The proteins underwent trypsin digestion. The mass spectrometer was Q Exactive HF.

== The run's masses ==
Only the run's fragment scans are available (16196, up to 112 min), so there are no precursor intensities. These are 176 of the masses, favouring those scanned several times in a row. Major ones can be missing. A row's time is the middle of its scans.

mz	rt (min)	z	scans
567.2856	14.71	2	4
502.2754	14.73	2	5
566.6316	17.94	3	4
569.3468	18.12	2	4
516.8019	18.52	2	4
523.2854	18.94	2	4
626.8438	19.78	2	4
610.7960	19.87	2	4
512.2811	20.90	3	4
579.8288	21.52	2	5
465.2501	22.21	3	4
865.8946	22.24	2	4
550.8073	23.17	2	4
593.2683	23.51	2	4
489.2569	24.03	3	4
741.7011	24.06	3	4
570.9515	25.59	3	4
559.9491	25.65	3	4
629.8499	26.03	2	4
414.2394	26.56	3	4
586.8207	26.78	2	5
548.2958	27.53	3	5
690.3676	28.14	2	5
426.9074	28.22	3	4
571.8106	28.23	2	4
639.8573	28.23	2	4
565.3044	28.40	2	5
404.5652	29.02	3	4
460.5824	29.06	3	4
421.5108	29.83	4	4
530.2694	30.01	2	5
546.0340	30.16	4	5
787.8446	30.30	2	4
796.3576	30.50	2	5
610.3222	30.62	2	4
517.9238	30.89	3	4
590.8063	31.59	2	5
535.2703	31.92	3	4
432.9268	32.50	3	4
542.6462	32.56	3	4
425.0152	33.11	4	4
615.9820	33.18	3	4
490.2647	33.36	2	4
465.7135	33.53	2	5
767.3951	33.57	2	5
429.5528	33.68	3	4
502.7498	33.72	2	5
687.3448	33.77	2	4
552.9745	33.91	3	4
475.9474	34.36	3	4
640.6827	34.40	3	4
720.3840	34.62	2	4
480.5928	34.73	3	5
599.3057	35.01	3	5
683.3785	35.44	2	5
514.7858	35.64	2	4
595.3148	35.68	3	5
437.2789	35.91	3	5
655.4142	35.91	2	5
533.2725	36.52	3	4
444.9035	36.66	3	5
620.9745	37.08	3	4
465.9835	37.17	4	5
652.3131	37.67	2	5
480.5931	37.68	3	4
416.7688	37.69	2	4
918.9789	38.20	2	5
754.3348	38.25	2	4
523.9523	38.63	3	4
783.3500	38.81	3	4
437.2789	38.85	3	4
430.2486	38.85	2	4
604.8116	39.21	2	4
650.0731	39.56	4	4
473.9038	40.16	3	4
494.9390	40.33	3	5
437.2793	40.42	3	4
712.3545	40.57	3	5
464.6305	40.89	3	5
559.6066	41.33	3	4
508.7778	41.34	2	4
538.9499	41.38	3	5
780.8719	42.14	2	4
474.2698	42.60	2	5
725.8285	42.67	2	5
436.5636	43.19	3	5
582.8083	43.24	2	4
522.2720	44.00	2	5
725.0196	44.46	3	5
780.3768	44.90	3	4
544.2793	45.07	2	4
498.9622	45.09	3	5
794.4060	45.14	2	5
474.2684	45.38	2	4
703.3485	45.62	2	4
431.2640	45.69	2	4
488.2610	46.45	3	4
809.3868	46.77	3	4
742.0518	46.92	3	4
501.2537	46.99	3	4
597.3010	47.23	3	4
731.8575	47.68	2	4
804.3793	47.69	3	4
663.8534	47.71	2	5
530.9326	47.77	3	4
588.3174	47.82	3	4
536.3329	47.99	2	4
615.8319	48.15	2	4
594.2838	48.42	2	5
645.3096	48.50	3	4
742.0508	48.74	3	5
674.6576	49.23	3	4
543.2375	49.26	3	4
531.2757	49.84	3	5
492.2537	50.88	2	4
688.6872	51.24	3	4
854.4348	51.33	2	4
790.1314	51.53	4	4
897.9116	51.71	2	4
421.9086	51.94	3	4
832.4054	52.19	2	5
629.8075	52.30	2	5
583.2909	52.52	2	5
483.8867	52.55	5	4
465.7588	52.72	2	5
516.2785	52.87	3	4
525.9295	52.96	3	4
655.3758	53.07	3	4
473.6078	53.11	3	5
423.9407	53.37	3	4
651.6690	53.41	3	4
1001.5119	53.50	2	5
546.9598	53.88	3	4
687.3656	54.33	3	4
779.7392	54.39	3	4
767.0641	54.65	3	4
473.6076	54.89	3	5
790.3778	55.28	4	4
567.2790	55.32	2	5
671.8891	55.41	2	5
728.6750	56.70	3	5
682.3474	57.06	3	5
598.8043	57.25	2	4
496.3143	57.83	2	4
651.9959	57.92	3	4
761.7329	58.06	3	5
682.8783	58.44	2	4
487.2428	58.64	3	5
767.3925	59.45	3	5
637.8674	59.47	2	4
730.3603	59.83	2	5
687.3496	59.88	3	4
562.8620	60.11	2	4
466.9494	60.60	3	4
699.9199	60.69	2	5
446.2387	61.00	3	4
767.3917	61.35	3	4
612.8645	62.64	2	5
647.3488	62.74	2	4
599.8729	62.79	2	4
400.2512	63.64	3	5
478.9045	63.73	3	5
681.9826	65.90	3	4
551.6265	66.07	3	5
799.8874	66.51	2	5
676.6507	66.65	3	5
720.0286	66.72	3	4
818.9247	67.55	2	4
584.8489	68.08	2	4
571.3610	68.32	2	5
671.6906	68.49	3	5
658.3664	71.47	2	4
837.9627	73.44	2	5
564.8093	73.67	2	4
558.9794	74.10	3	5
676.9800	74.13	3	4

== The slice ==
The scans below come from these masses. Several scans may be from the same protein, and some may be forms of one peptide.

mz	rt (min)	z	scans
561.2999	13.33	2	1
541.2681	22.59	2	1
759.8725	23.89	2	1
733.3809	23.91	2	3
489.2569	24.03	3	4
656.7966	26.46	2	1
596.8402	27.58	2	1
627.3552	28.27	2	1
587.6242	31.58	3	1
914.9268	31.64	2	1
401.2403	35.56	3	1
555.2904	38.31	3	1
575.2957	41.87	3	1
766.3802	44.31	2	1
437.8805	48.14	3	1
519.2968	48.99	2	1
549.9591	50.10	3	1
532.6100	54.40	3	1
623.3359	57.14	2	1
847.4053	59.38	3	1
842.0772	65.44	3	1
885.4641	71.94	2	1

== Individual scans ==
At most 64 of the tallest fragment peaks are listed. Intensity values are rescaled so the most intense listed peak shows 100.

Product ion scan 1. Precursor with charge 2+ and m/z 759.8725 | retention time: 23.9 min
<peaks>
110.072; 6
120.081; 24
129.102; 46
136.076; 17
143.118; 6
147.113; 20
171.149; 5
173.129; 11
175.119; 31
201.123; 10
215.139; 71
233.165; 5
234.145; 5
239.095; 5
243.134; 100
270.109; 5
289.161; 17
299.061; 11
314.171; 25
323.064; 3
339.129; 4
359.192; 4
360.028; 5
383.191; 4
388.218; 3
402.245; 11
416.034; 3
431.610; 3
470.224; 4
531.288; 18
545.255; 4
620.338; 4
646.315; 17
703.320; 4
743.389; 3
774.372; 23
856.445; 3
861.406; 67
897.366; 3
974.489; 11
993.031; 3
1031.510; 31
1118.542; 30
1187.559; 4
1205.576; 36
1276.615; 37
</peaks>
What each peak is: {"175.119": "y1", "289.161": "y2", "402.245": "y3", "531.288": "y4", "646.315": "y5", "774.372": "y6", "861.406": "y7", "974.489": "y8", "1031.510": "y9", "1118.542": "y10", "1205.576": "y11", "1276.615": "y12", "243.134": "b2", "314.171": "b3", "545.255": "b6", "1187.559": "y11-H2O", "383.191": "b4-H2O", "470.224": "b5-H2O", "215.139": "a2", "173.129": "internal LS-CO", "201.123": "internal LS"}
Best hit: IEASSGLSQDEINR
Est. probability: 99%

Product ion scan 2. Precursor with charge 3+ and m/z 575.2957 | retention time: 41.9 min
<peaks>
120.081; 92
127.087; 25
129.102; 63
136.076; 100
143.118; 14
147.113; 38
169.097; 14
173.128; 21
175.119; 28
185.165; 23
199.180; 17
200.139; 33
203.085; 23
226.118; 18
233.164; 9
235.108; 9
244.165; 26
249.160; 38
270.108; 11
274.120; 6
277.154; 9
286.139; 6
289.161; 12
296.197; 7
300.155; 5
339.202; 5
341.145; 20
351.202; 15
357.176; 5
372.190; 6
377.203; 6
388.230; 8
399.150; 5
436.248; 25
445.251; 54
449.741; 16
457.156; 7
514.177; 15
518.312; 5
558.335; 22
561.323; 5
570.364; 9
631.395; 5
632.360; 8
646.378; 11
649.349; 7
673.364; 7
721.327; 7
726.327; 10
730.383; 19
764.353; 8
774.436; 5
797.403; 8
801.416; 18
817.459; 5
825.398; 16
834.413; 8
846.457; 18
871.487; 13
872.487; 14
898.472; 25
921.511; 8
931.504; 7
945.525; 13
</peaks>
What each peak is: {"175.119": "y1", "289.161": "y3", "388.230": "y4", "445.251": "y5", "558.335": "y6", "673.364": "y7", "730.383": "y8", "801.416": "y9", "898.472": "y10", "449.741": "y10++", "726.327": "b7", "825.398": "b8", "185.165": "a2", "797.403": "a8", "226.118": "internal PAG", "270.108": "internal GPD", "286.139": "internal GDI", "341.145": "internal PAGD", "357.176": "internal AGDI", "399.150": "internal GPDE", "457.156": "internal PDED"}
Best hit: VIGPDEDVPAGDIGVGGR isolated at M+1
Est. probability: 99%

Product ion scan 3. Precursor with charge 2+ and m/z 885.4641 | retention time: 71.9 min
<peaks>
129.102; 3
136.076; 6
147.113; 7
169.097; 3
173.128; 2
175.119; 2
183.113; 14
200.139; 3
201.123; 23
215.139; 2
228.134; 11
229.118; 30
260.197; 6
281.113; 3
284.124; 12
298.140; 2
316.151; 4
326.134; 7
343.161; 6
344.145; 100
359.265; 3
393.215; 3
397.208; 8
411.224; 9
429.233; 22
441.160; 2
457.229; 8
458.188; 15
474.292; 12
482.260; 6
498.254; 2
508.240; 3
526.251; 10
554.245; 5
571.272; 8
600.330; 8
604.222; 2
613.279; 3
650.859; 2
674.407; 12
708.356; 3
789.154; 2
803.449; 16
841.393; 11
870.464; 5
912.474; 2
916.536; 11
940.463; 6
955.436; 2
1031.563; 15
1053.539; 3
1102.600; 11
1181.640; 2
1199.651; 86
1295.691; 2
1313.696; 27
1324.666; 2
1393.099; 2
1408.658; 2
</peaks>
What each peak is: {"147.113": "y1", "260.197": "y2", "359.265": "y3", "474.292": "y4", "674.407": "y6", "803.449": "y7", "916.536": "y8", "1031.563": "y9", "1102.600": "y10", "1199.651": "y11", "600.330": "y11++", "1313.696": "y12", "229.118": "b2", "344.145": "b3", "457.229": "b4", "571.272": "b5", "129.102": "y1-H2O", "1181.640": "y11-H2O", "1295.691": "y12-H2O", "326.134": "b3-H2O", "554.245": "b5-NH3", "201.123": "a2", "316.151": "a3", "429.233": "a4", "169.097": "internal PA", "200.139": "internal IN-CO", "228.134": "internal IN", "284.124": "internal PAD", "343.161": "internal DIN", "397.208": "internal PADI", "458.188": "internal DDIN", "526.251": "internal PADIE", "613.279": "internal PADIES"}
Best hit: LDDINPADIESIDVLK
Est. probability: 99%

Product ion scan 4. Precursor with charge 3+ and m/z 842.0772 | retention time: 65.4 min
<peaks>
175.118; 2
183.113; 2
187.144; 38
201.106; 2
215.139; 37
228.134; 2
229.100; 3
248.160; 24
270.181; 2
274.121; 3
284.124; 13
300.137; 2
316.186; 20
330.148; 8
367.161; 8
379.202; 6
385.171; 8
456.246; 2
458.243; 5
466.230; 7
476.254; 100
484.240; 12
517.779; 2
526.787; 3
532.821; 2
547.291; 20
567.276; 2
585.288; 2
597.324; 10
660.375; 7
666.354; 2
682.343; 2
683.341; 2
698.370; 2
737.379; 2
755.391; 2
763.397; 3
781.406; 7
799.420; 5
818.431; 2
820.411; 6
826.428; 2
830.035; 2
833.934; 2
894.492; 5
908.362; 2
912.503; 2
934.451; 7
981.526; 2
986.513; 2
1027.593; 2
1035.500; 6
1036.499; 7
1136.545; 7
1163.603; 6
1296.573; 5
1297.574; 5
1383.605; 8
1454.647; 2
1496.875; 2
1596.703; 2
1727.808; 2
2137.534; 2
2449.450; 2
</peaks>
What each peak is: {"248.160": "y2", "379.202": "y3", "476.254": "y4", "547.291": "y5", "660.375": "y6", "820.411": "y7", "934.451": "y8", "1035.500": "y9", "1136.545": "y10", "1296.573": "y11", "1383.605": "y12", "1454.647": "y13", "215.139": "b2", "316.186": "b3", "799.420": "b8", "912.503": "b9", "458.243": "y4-H2O", "682.343": "b7-H2O", "781.406": "b8-H2O", "894.492": "b9-H2O", "981.526": "b10-H2O", "187.144": "a2", "201.106": "internal PM-CO", "229.100": "internal PM", "274.121": "internal C[Carbamidomethyl]L", "284.124": "internal PAD", "300.137": "internal APM", "330.148": "internal PMT", "385.171": "internal TPAD", "484.240": "internal PADTV", "597.324": "internal PADTVI", "1036.499": "y9 13C", "1297.574": "y11 13C"}
Best hit: TLTPADTVISAASC[Carbamidomethyl]TTNC[Carbamidomethyl]LAPMTK
Est. probability: 99%

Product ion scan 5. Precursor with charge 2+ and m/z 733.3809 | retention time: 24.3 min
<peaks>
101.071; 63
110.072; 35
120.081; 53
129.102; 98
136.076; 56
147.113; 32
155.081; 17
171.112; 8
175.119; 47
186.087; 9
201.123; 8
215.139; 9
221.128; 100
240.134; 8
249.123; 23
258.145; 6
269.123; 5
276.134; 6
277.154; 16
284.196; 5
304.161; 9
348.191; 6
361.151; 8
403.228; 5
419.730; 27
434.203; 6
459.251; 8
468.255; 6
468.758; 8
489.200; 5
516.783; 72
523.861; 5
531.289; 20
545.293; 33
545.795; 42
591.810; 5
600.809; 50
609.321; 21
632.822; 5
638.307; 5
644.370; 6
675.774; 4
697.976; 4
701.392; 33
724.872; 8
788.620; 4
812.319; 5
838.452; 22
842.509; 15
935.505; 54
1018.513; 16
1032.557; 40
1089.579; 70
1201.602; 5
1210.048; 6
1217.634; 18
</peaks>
What each peak is: {"175.119": "y1", "304.161": "y2", "403.228": "y3", "531.289": "y4", "644.370": "y5", "701.392": "y6", "838.452": "y7", "419.730": "y7++", "935.505": "y8", "468.255": "y8++", "1032.557": "y9", "516.783": "y9++", "1089.579": "y10", "545.293": "y10++", "1217.634": "y11", "609.321": "y11++", "249.123": "b2", "434.203": "b4", "459.251": "y8-H2O++", "600.809": "y11-NH3++", "221.128": "a2", "724.872": "precursor-NH3++", "155.081": "internal GP", "171.112": "internal GI", "186.087": "internal QG", "276.134": "internal FQ", "101.071": "immonium Q", "110.072": "immonium H", "120.081": "immonium F", "545.795": "y10++ 13C"}
Best hit: TFQGPPHGIQVER
Est. probability: 99%

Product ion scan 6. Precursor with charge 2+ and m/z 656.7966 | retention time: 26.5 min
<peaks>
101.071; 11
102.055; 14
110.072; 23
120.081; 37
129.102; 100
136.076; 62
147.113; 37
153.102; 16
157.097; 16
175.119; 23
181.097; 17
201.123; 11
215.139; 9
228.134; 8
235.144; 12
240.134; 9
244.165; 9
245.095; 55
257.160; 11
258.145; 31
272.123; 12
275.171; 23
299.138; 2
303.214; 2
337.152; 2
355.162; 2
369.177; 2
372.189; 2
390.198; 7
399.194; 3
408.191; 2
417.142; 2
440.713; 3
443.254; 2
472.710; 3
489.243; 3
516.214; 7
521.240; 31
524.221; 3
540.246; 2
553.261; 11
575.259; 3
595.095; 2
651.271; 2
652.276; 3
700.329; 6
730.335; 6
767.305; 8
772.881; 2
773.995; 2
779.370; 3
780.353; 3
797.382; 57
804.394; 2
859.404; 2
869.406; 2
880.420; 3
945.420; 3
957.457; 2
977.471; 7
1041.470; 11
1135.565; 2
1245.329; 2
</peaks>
What each peak is: {"147.113": "y1", "275.171": "y2", "390.198": "y3", "553.261": "y4", "700.329": "y5", "797.382": "y6", "399.194": "y6++", "472.710": "y7++", "1041.470": "y8", "521.240": "y8++", "157.097": "b2", "272.123": "b3", "369.177": "b4", "516.214": "b5", "257.160": "y2-H2O", "258.145": "y2-NH3", "372.189": "y3-H2O", "779.370": "y6-H2O", "780.353": "y6-NH3", "880.420": "y7-CH4SO", "440.713": "y7-CH4SO++", "977.471": "y8-CH4SO", "489.243": "y8-CH4SO++", "129.102": "a2", "245.095": "internal PM[Oxidation]", "408.191": "internal PFY", "417.142": "internal GDPM[Oxidation]", "652.276": "internal PM[Oxidation]PFY", "767.305": "internal PM[Oxidation]PFYD", "101.071": "immonium Q", "120.081": "immonium F", "136.076": "immonium Y"}
Best hit: VGDPM[Oxidation]PFYDQK
Est. probability: 99%

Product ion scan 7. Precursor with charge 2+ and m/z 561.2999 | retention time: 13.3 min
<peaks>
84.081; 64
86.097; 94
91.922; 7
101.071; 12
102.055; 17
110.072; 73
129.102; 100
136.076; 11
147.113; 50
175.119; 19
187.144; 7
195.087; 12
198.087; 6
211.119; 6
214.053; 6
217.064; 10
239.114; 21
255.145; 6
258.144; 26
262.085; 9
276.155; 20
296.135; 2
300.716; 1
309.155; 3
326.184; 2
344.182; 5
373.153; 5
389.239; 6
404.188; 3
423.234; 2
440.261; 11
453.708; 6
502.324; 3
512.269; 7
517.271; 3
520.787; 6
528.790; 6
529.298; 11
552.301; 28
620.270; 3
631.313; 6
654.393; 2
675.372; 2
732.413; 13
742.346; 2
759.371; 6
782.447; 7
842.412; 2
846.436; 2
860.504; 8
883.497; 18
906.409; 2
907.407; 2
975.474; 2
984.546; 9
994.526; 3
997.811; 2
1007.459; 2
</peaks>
What each peak is: {"147.113": "y1", "276.155": "y2", "389.239": "y3", "502.324": "y4", "732.413": "y6", "860.504": "y7", "262.085": "b2", "620.270": "b5", "846.436": "b7", "975.474": "b8", "129.102": "y1-H2O", "258.144": "y2-H2O", "198.087": "b2-CH4SO", "326.184": "b3-CH4SO", "373.153": "b3-NH3", "529.298": "precursor-CH4SO++", "344.182": "internal TEL", "84.081": "immonium K-NH3", "86.097": "immonium L/I", "102.055": "immonium E"}
Best hit: M[Oxidation]NKTELIEK
Est. probability: 99%
Probably mixed in: ITM[Oxidation]QNLNDR, 2+, precursor 560.78. Ions: y1 175.119, y3 404.188, y4 517.271, y5 631.313, y6 759.371, y7 906.409, y8 1007.459

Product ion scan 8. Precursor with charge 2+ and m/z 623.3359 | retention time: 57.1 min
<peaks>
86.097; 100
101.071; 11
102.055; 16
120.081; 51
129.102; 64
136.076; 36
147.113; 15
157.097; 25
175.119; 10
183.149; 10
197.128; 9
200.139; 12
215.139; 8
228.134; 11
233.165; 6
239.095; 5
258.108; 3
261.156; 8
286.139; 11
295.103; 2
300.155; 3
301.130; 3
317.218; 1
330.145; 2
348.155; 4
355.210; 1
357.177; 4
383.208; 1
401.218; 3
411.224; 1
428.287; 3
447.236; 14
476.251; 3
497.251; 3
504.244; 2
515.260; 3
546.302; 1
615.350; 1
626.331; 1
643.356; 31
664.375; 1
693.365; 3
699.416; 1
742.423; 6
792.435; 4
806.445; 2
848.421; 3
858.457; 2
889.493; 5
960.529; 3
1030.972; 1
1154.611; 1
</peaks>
What each peak is: {"147.113": "y1", "261.156": "y2", "447.236": "y3", "546.302": "y4", "643.356": "y5", "742.423": "y6", "889.493": "y7", "960.529": "y8", "157.097": "b2", "286.139": "b3", "357.177": "b4", "504.244": "b5", "626.331": "y5-NH3", "129.102": "a2", "476.251": "a5", "197.128": "internal VP", "300.155": "internal VEA", "301.130": "internal WN", "330.145": "internal EAF-H2O", "348.155": "internal EAF", "383.208": "internal PVW", "497.251": "internal PVWN", "102.055": "immonium E", "120.081": "immonium F"}
Best hit: GVEAFVPVWNK
Est. probability: 99%

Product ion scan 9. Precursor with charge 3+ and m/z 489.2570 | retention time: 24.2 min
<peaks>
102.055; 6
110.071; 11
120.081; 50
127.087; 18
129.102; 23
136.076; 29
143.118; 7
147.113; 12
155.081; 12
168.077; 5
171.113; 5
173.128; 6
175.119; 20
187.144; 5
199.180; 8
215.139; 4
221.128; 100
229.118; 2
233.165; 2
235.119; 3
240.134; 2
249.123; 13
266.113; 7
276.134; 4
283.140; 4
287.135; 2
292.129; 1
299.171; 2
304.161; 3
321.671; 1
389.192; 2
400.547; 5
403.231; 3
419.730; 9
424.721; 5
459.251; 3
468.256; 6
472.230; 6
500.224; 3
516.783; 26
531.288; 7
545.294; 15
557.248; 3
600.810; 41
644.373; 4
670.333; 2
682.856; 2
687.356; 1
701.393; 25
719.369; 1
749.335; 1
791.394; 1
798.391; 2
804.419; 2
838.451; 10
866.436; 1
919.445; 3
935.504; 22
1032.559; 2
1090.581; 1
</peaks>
Same neutral mass as scan 5, at another charge and at about the same time. Shared peaks include that scan's y6, y7, y7++, y8, y8++, y9, y9++ and y10++.
What each peak is: {"175.119": "y1", "304.161": "y2", "403.231": "y3", "531.288": "y4", "644.373": "y5", "701.393": "y6", "838.451": "y7", "419.730": "y7++", "935.504": "y8", "468.256": "y8++", "1032.559": "y9", "516.783": "y9++", "545.294": "y10++", "682.856": "y12++", "249.123": "b2", "287.135": "y2-NH3", "459.251": "y8-H2O++", "600.810": "y11-NH3++", "221.128": "a2", "127.087": "internal GP-CO", "143.118": "internal GI-CO", "155.081": "internal GP", "171.113": "internal GI", "229.118": "internal VE", "235.119": "internal PH", "276.134": "internal FQ", "283.140": "internal QGP", "299.171": "internal GIQ", "389.192": "internal GPPH", "102.055": "immonium E", "110.071": "immonium H", "120.081": "immonium F"}
Best hit: TFQGPPHGIQVER
Est. probability: 99%

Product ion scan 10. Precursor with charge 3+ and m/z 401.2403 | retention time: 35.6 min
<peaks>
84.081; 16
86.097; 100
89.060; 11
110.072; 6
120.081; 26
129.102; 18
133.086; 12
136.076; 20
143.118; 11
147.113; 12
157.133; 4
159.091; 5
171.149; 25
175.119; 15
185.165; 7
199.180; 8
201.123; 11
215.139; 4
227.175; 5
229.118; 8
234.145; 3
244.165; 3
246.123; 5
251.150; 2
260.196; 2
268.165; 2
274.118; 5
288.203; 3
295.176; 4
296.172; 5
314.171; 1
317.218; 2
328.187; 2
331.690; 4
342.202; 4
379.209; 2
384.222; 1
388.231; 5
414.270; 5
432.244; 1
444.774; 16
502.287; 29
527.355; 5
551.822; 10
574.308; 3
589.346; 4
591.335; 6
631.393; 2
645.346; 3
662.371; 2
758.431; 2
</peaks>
What each peak is: {"175.119": "y1", "591.335": "y4", "296.172": "y4++", "662.371": "y5", "331.690": "y5++", "388.231": "y6++", "444.774": "y7++", "502.287": "y8++", "551.822": "y9++", "314.171": "b3", "574.308": "y4-NH3", "645.346": "y5-NH3", "758.431": "y6-NH3", "171.149": "a2", "199.180": "internal LL-CO", "201.123": "internal DL-CO", "227.175": "internal LL", "229.118": "internal DL", "328.187": "internal VDL", "342.202": "internal DLL", "86.097": "immonium L/I", "136.076": "immonium Y"}
Best hit: VVDLLAPYRR
Est. probability: 98%

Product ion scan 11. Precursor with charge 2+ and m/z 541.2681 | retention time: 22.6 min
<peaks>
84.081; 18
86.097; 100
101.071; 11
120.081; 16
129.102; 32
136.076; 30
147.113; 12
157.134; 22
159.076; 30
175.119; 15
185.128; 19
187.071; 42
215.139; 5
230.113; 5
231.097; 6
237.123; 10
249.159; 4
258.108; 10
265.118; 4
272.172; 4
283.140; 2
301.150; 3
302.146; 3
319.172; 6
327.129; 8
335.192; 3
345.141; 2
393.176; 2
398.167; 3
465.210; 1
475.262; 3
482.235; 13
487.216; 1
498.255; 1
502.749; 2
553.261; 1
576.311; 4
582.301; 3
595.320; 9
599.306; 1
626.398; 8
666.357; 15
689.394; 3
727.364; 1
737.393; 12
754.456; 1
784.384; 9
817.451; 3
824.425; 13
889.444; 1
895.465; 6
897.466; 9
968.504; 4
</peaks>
What each peak is: {"175.119": "y1", "319.172": "y3", "482.235": "y4", "595.320": "y5", "666.357": "y6", "737.393": "y7", "824.425": "y8", "895.465": "y9", "187.071": "b2", "258.108": "b3", "345.141": "b4", "487.216": "b6", "302.146": "y3-NH3", "465.210": "y4-NH3", "327.129": "b4-H2O", "398.167": "b5-H2O", "159.076": "a2", "230.113": "a3", "157.134": "internal AI-CO", "185.128": "internal AI", "301.150": "internal AASA", "86.097": "immonium L/I", "136.076": "immonium Y"}
Best hit: DAASAAIYGSR
Est. probability: 99%

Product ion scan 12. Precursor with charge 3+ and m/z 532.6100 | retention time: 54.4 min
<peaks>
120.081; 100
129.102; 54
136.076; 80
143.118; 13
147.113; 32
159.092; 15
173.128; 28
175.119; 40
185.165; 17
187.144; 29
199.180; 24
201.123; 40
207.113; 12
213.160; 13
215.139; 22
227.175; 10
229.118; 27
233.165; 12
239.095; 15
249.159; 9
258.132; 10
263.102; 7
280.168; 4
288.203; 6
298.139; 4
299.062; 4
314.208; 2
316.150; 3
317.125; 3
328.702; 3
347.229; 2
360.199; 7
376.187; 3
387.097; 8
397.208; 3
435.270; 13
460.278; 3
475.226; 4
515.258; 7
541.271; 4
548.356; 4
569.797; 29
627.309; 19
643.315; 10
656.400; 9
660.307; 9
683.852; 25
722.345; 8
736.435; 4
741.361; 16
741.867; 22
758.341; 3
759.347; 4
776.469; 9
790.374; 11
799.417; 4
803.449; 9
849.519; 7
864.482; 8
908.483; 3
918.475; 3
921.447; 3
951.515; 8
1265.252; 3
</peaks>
What each peak is: {"175.119": "y1", "280.168": "y4++", "569.797": "y9++", "627.309": "y10++", "683.852": "y11++", "741.361": "y12++", "229.118": "b2", "921.447": "y7-NH3", "201.123": "a2", "314.208": "a3", "298.139": "internal LDS-H2O", "316.150": "internal LDS", "136.076": "immonium Y", "741.867": "y12++ 13C"}
Best hit: IDLDSLSYELRDR isolated at M+1
Est. probability: 99%

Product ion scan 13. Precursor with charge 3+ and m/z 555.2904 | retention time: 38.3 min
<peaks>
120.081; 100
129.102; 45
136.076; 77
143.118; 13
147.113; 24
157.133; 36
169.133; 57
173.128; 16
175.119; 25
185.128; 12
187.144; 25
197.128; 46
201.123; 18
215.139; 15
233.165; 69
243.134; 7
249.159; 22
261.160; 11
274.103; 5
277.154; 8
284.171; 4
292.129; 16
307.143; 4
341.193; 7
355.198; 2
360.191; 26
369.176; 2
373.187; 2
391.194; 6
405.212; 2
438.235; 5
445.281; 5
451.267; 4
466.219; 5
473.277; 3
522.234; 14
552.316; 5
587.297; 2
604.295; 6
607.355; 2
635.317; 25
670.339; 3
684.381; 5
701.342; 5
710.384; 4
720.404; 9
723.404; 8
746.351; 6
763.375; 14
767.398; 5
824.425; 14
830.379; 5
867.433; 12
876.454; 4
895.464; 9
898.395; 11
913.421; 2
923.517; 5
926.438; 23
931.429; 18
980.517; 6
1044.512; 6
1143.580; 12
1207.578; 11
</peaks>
What each peak is: {"147.113": "y1", "284.171": "y2", "341.193": "y3", "587.297": "y5", "701.342": "y6", "830.379": "y7", "931.429": "y8", "466.219": "y8++", "1044.512": "y9", "1207.578": "y10", "604.295": "y10++", "261.160": "b2", "129.102": "y1-H2O", "867.433": "y8-CH4SO", "913.421": "y8-H2O", "980.517": "y9-CH4SO", "1143.580": "y10-CH4SO", "233.165": "a2", "360.191": "internal PVY", "473.277": "internal IPVY", "120.081": "immonium F", "136.076": "immonium Y"}
Best hit: FIPVYITENM[Oxidation]VGHK
Est. probability: 99%

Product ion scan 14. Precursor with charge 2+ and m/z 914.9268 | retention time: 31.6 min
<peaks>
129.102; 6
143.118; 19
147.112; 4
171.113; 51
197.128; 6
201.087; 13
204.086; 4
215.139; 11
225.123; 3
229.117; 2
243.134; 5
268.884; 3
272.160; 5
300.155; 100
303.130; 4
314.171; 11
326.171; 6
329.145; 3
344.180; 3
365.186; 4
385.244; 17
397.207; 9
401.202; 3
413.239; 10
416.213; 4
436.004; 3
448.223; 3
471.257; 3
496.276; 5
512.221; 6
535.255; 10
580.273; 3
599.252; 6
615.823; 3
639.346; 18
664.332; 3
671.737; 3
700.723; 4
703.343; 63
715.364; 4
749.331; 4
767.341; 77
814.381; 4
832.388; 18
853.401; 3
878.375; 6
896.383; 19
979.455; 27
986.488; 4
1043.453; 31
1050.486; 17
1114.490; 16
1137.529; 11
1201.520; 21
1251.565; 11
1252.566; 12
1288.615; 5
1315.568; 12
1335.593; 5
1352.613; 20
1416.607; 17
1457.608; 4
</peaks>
What each peak is: {"147.112": "y1", "365.186": "y3", "767.341": "y7", "896.383": "y8", "1043.453": "y9", "1114.490": "y10", "1201.520": "y11", "1315.568": "y12", "1416.607": "y13", "171.113": "b2", "300.155": "b3", "413.239": "b4", "715.364": "b7", "129.102": "y1-H2O", "703.343": "y7-CH4SO", "749.331": "y7-H2O", "832.388": "y8-CH4SO", "878.375": "y8-H2O", "979.455": "y9-CH4SO", "1050.486": "y10-CH4SO", "1137.529": "y11-CH4SO", "1251.565": "y12-CH4SO", "1352.613": "y13-CH4SO", "496.276": "b5-H2O", "143.118": "a2", "272.160": "a3", "385.244": "a4", "197.128": "internal IT-H2O", "201.087": "internal AE", "215.139": "internal IT", "225.123": "internal EI-H2O", "243.134": "internal EI", "303.130": "internal TNS", "314.171": "internal AEI", "326.171": "internal EIT-H2O", "344.180": "internal EIT", "416.213": "internal ITNS", "1252.566": "y12-CH4SO 13C"}
Best hit: VAEITNSAFEPSSMM[Oxidation]AK
Est. probability: 90%
Alternatives: VAEITNSAFEPSSM[Oxidation]MAK, 5%

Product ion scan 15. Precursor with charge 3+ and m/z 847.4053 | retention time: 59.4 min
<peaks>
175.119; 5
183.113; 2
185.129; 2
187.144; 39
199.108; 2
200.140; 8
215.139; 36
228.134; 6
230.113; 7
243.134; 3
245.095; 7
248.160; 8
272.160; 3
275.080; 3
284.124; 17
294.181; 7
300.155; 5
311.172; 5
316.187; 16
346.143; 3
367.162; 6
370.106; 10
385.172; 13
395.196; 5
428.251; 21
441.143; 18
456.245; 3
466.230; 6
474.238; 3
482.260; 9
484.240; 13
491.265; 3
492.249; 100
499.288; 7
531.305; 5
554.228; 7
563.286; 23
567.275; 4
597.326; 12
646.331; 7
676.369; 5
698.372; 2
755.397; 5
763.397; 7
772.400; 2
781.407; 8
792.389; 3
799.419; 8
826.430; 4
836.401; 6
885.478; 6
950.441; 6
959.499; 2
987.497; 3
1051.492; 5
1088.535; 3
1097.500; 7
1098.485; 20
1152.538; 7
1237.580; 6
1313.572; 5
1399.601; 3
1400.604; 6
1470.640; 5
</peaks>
Relative to scan 4, the neutral mass is about 15.98 Da heavier. Shared peaks include scan 4's b2, b3, b8 and y2. Shifted by that mass: that scan's y3 to 395.196, y4 to 492.249, y5 to 563.286, y6 to 676.369, y7 to 836.401.
What each peak is: {"248.160": "y2", "395.196": "y3", "492.249": "y4", "563.286": "y5", "676.369": "y6", "836.401": "y7", "950.441": "y8", "1051.492": "y9", "1152.538": "y10", "1399.601": "y12", "1470.640": "y13", "215.139": "b2", "316.187": "b3", "799.419": "b8", "428.251": "y4-CH4SO", "474.238": "y4-H2O", "499.288": "y5-CH4SO", "772.400": "y7-CH4SO", "987.497": "y9-CH4SO", "1088.535": "y10-CH4SO", "781.407": "b8-H2O", "187.144": "a2", "185.129": "internal LA", "199.108": "internal TP", "230.113": "internal SAA", "245.095": "internal PM[Oxidation]", "272.160": "internal ISA", "275.080": "internal NC[Carbamidomethyl]", "284.124": "internal PAD", "346.143": "internal PM[Oxidation]T", "385.172": "internal TPAD", "484.240": "internal PADTV", "597.326": "internal PADTVI"}
Best hit: TLTPADTVISAASC[Carbamidomethyl]TTNC[Carbamidomethyl]LAPM[Oxidation]TK
Est. probability: 99%

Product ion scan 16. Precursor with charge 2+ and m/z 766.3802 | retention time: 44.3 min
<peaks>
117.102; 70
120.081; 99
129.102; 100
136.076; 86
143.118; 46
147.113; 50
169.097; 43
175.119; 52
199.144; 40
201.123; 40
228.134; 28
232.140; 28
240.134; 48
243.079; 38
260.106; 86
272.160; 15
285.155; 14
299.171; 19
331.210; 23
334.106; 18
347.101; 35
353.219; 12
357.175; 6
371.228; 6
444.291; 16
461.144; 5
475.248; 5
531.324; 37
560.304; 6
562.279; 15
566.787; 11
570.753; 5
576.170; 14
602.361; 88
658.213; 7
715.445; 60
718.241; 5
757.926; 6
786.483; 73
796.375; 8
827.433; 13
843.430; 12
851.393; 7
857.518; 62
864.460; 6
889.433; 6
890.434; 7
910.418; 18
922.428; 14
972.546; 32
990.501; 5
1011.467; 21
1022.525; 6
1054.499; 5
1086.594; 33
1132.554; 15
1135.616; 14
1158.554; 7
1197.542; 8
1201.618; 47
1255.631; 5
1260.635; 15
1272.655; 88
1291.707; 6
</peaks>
What each peak is: {"175.119": "y1", "232.140": "y2", "331.210": "y3", "444.291": "y4", "531.324": "y5", "602.361": "y6", "715.445": "y7", "786.483": "y8", "857.518": "y9", "972.546": "y10", "1086.594": "y11", "1201.618": "y12", "1272.655": "y13", "260.106": "b2", "1255.631": "y13-NH3", "658.213": "b6-NH3", "201.123": "internal SI", "272.160": "internal IAS", "347.101": "internal C[Carbamidomethyl]AD", "371.228": "internal ASIV", "461.144": "internal C[Carbamidomethyl]ADN"}
Best hit: VC[Carbamidomethyl]ADNDAAIASIVGR
Est. probability: 99%

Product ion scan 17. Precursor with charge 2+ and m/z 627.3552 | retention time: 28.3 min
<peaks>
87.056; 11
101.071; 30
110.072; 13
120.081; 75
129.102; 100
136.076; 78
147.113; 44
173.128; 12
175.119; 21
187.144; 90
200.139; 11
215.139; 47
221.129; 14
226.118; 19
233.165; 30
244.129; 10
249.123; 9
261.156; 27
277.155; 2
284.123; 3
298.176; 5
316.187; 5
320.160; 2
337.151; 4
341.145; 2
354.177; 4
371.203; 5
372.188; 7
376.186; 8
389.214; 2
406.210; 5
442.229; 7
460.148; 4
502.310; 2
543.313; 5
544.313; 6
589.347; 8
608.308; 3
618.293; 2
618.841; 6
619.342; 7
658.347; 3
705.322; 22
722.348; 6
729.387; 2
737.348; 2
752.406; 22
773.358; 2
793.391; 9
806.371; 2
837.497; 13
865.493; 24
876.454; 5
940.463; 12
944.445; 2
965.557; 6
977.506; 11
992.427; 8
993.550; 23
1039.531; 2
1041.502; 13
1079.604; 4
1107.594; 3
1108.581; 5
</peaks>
What each peak is: {"147.113": "y1", "261.156": "y2", "389.214": "y3", "502.310": "b4", "589.347": "b5", "752.406": "b6", "865.493": "b7", "993.550": "b8", "1107.594": "b9", "129.102": "y1-H2O", "244.129": "y2-NH3", "371.203": "y3-H2O", "372.188": "y3-NH3", "837.497": "a7", "965.557": "a8", "1079.604": "a9", "618.841": "precursor-NH3++", "87.056": "immonium N", "101.071": "immonium Q", "120.081": "immonium F", "136.076": "immonium Y", "619.342": "precursor-NH3++ 13C"}
Best hit: RVVFSYLQNK
Est. probability: 99%

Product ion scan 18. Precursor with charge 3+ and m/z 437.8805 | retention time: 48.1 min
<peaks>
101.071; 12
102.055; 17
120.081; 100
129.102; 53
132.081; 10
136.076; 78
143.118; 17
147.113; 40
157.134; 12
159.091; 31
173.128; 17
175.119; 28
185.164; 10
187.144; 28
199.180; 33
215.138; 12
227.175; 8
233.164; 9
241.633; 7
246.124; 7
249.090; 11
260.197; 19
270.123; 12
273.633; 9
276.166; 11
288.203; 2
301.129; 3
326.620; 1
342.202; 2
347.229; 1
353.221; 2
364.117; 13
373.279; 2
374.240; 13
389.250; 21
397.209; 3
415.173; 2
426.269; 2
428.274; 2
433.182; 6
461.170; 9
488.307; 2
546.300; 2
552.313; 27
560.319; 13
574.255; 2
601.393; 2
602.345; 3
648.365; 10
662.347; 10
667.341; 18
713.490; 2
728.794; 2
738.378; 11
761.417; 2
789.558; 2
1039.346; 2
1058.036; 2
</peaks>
What each peak is: {"175.119": "y1", "276.166": "y2", "389.250": "y3", "552.313": "y4", "667.341": "y5", "738.378": "y6", "249.090": "b2", "364.117": "b3", "461.170": "b4", "574.255": "b5", "397.209": "internal DPIA", "136.076": "immonium Y"}
Best hit: M[Oxidation]TDPIADYLTR
Est. probability: 99%

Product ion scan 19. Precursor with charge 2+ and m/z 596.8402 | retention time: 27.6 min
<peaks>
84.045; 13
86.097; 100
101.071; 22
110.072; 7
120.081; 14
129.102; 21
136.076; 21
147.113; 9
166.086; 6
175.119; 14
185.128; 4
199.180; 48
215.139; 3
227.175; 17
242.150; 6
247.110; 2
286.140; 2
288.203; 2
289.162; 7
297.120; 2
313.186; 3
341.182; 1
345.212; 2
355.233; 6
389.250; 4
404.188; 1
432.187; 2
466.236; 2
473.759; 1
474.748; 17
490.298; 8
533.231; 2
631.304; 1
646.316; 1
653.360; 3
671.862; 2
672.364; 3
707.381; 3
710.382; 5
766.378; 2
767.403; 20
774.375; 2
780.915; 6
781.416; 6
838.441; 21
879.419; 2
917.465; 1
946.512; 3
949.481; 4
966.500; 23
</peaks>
What each peak is: {"175.119": "y1", "288.203": "y2", "389.250": "y3", "490.298": "y4", "653.360": "y5", "710.382": "y6", "767.403": "y7", "838.441": "y8", "966.500": "y9", "227.175": "b2", "355.233": "b3", "949.481": "y9-NH3", "474.748": "y9-H2O++", "199.180": "a2", "215.139": "internal TI", "242.150": "internal IQ", "313.186": "internal IQA", "84.045": "immonium Q-NH3", "86.097": "immonium L/I", "101.071": "immonium Q", "136.076": "immonium Y"}
Best hit: IIQAGGYTTIR
Est. probability: 99%

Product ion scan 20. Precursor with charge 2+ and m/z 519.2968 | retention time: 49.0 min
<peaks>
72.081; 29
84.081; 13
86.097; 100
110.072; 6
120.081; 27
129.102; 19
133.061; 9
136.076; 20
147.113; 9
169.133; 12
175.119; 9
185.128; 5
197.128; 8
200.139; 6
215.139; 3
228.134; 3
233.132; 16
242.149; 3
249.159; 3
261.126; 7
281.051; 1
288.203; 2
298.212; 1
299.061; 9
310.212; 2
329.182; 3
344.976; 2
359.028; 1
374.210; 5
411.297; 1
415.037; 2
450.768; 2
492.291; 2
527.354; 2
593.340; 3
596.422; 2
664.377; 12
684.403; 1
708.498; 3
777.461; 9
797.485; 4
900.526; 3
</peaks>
What each peak is: {"175.119": "y1", "288.203": "y2", "492.291": "y4", "593.340": "y5", "664.377": "y6", "777.461": "y7", "261.126": "b2", "374.210": "b3", "197.128": "b2-CH4SO", "310.212": "b3-CH4SO", "233.132": "a2", "185.128": "internal LA", "298.212": "internal LLA", "86.097": "immonium L/I", "120.081": "immonium F"}
Best hit: M[Oxidation]LLATGFLR
Est. probability: 99%

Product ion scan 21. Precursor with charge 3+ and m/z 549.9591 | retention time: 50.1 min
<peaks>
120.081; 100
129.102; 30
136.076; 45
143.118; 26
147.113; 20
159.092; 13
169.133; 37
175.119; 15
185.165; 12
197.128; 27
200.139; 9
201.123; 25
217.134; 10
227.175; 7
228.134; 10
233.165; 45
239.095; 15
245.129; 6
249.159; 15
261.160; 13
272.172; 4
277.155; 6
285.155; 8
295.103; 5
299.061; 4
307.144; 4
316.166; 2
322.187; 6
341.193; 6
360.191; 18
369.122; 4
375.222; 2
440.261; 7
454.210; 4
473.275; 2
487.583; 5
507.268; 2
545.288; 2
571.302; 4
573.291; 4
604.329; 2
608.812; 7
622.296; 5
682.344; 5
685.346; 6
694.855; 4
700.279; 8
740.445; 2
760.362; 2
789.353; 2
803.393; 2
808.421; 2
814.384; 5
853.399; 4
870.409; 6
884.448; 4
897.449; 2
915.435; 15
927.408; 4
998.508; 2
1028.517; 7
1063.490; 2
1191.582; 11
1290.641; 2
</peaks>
Against scan 13, the neutral mass is about 15.99 Da lighter. Shared peaks include scan 13's b2, y1 and y3. Moved by the same mass: scan 13's y5 to 571.302, y6 to 685.346, y7 to 814.384, y8 to 915.435, y9 to 1028.517.
What each peak is: {"147.113": "y1", "341.193": "y3", "440.261": "y4", "571.302": "y5", "685.346": "y6", "814.384": "y7", "915.435": "y8", "1028.517": "y9", "1191.582": "y10", "1290.641": "y11", "261.160": "b2", "129.102": "y1-H2O", "233.165": "a2", "169.133": "internal PV-CO", "197.128": "internal PV", "249.159": "internal YI-CO", "277.155": "internal YI", "360.191": "internal PVY", "473.275": "internal IPVY", "120.081": "immonium F", "136.076": "immonium Y"}
Best hit: FIPVYITENMVGHK
Est. probability: 99%

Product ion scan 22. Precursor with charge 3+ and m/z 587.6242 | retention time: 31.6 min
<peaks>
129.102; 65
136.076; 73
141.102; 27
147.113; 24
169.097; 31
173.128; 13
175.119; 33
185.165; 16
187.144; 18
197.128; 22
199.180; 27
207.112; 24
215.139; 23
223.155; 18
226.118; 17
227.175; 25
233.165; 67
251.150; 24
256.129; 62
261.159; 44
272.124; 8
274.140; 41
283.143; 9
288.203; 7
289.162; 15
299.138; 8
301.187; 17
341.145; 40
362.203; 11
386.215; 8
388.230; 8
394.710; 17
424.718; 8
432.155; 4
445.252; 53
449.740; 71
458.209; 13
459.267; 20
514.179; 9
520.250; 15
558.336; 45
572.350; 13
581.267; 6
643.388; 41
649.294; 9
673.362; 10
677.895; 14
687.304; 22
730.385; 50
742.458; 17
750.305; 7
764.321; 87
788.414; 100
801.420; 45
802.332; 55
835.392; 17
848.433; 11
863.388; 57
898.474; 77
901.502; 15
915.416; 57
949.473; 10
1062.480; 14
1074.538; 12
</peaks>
What each peak is: {"175.119": "y1", "289.162": "y3", "388.230": "y4", "445.252": "y5", "558.336": "y6", "673.362": "y7", "730.385": "y8", "801.420": "y9", "898.474": "y10", "449.740": "y10++", "251.150": "b2", "520.250": "b5", "649.294": "b6", "764.321": "b7", "863.388": "b8", "223.155": "a2", "835.392": "a8", "226.118": "internal PAG", "341.145": "internal PAGD"}
Best hit: HIGPDEDVPAGDIGVGGR
Est. probability: 99%

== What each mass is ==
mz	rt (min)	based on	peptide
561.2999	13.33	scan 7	M[Oxidation]NKTELIEK
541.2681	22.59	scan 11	DAASAAIYGSR
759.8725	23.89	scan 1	IEASSGLSQDEINR
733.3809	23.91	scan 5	TFQGPPHGIQVER
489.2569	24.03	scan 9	TFQGPPHGIQVER
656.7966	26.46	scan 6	VGDPM[Oxidation]PFYDQK
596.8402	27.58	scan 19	IIQAGGYTTIR
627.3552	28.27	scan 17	RVVFSYLQNK
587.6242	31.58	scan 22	HIGPDEDVPAGDIGVGGR
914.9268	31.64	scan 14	VAEITNSAFEPSSMM[Oxidation]AK (site uncertain)
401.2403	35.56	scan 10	VVDLLAPYRR
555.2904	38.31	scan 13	FIPVYITENM[Oxidation]VGHK
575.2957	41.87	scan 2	VIGPDEDVPAGDIGVGGR isolated at M+1
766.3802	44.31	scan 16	VC[Carbamidomethyl]ADNDAAIASIVGR
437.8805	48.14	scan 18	M[Oxidation]TDPIADYLTR
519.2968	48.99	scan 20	M[Oxidation]LLATGFLR
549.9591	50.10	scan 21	FIPVYITENMVGHK
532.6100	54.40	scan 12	IDLDSLSYELRDR isolated at M+1
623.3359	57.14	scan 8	GVEAFVPVWNK
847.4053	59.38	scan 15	TLTPADTVISAASC[Carbamidomethyl]TTNC[Carbamidomethyl]LAPM[Oxidation]TK
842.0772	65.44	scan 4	TLTPADTVISAASC[Carbamidomethyl]TTNC[Carbamidomethyl]LAPMTK
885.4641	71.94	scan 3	LDDINPADIESIDVLK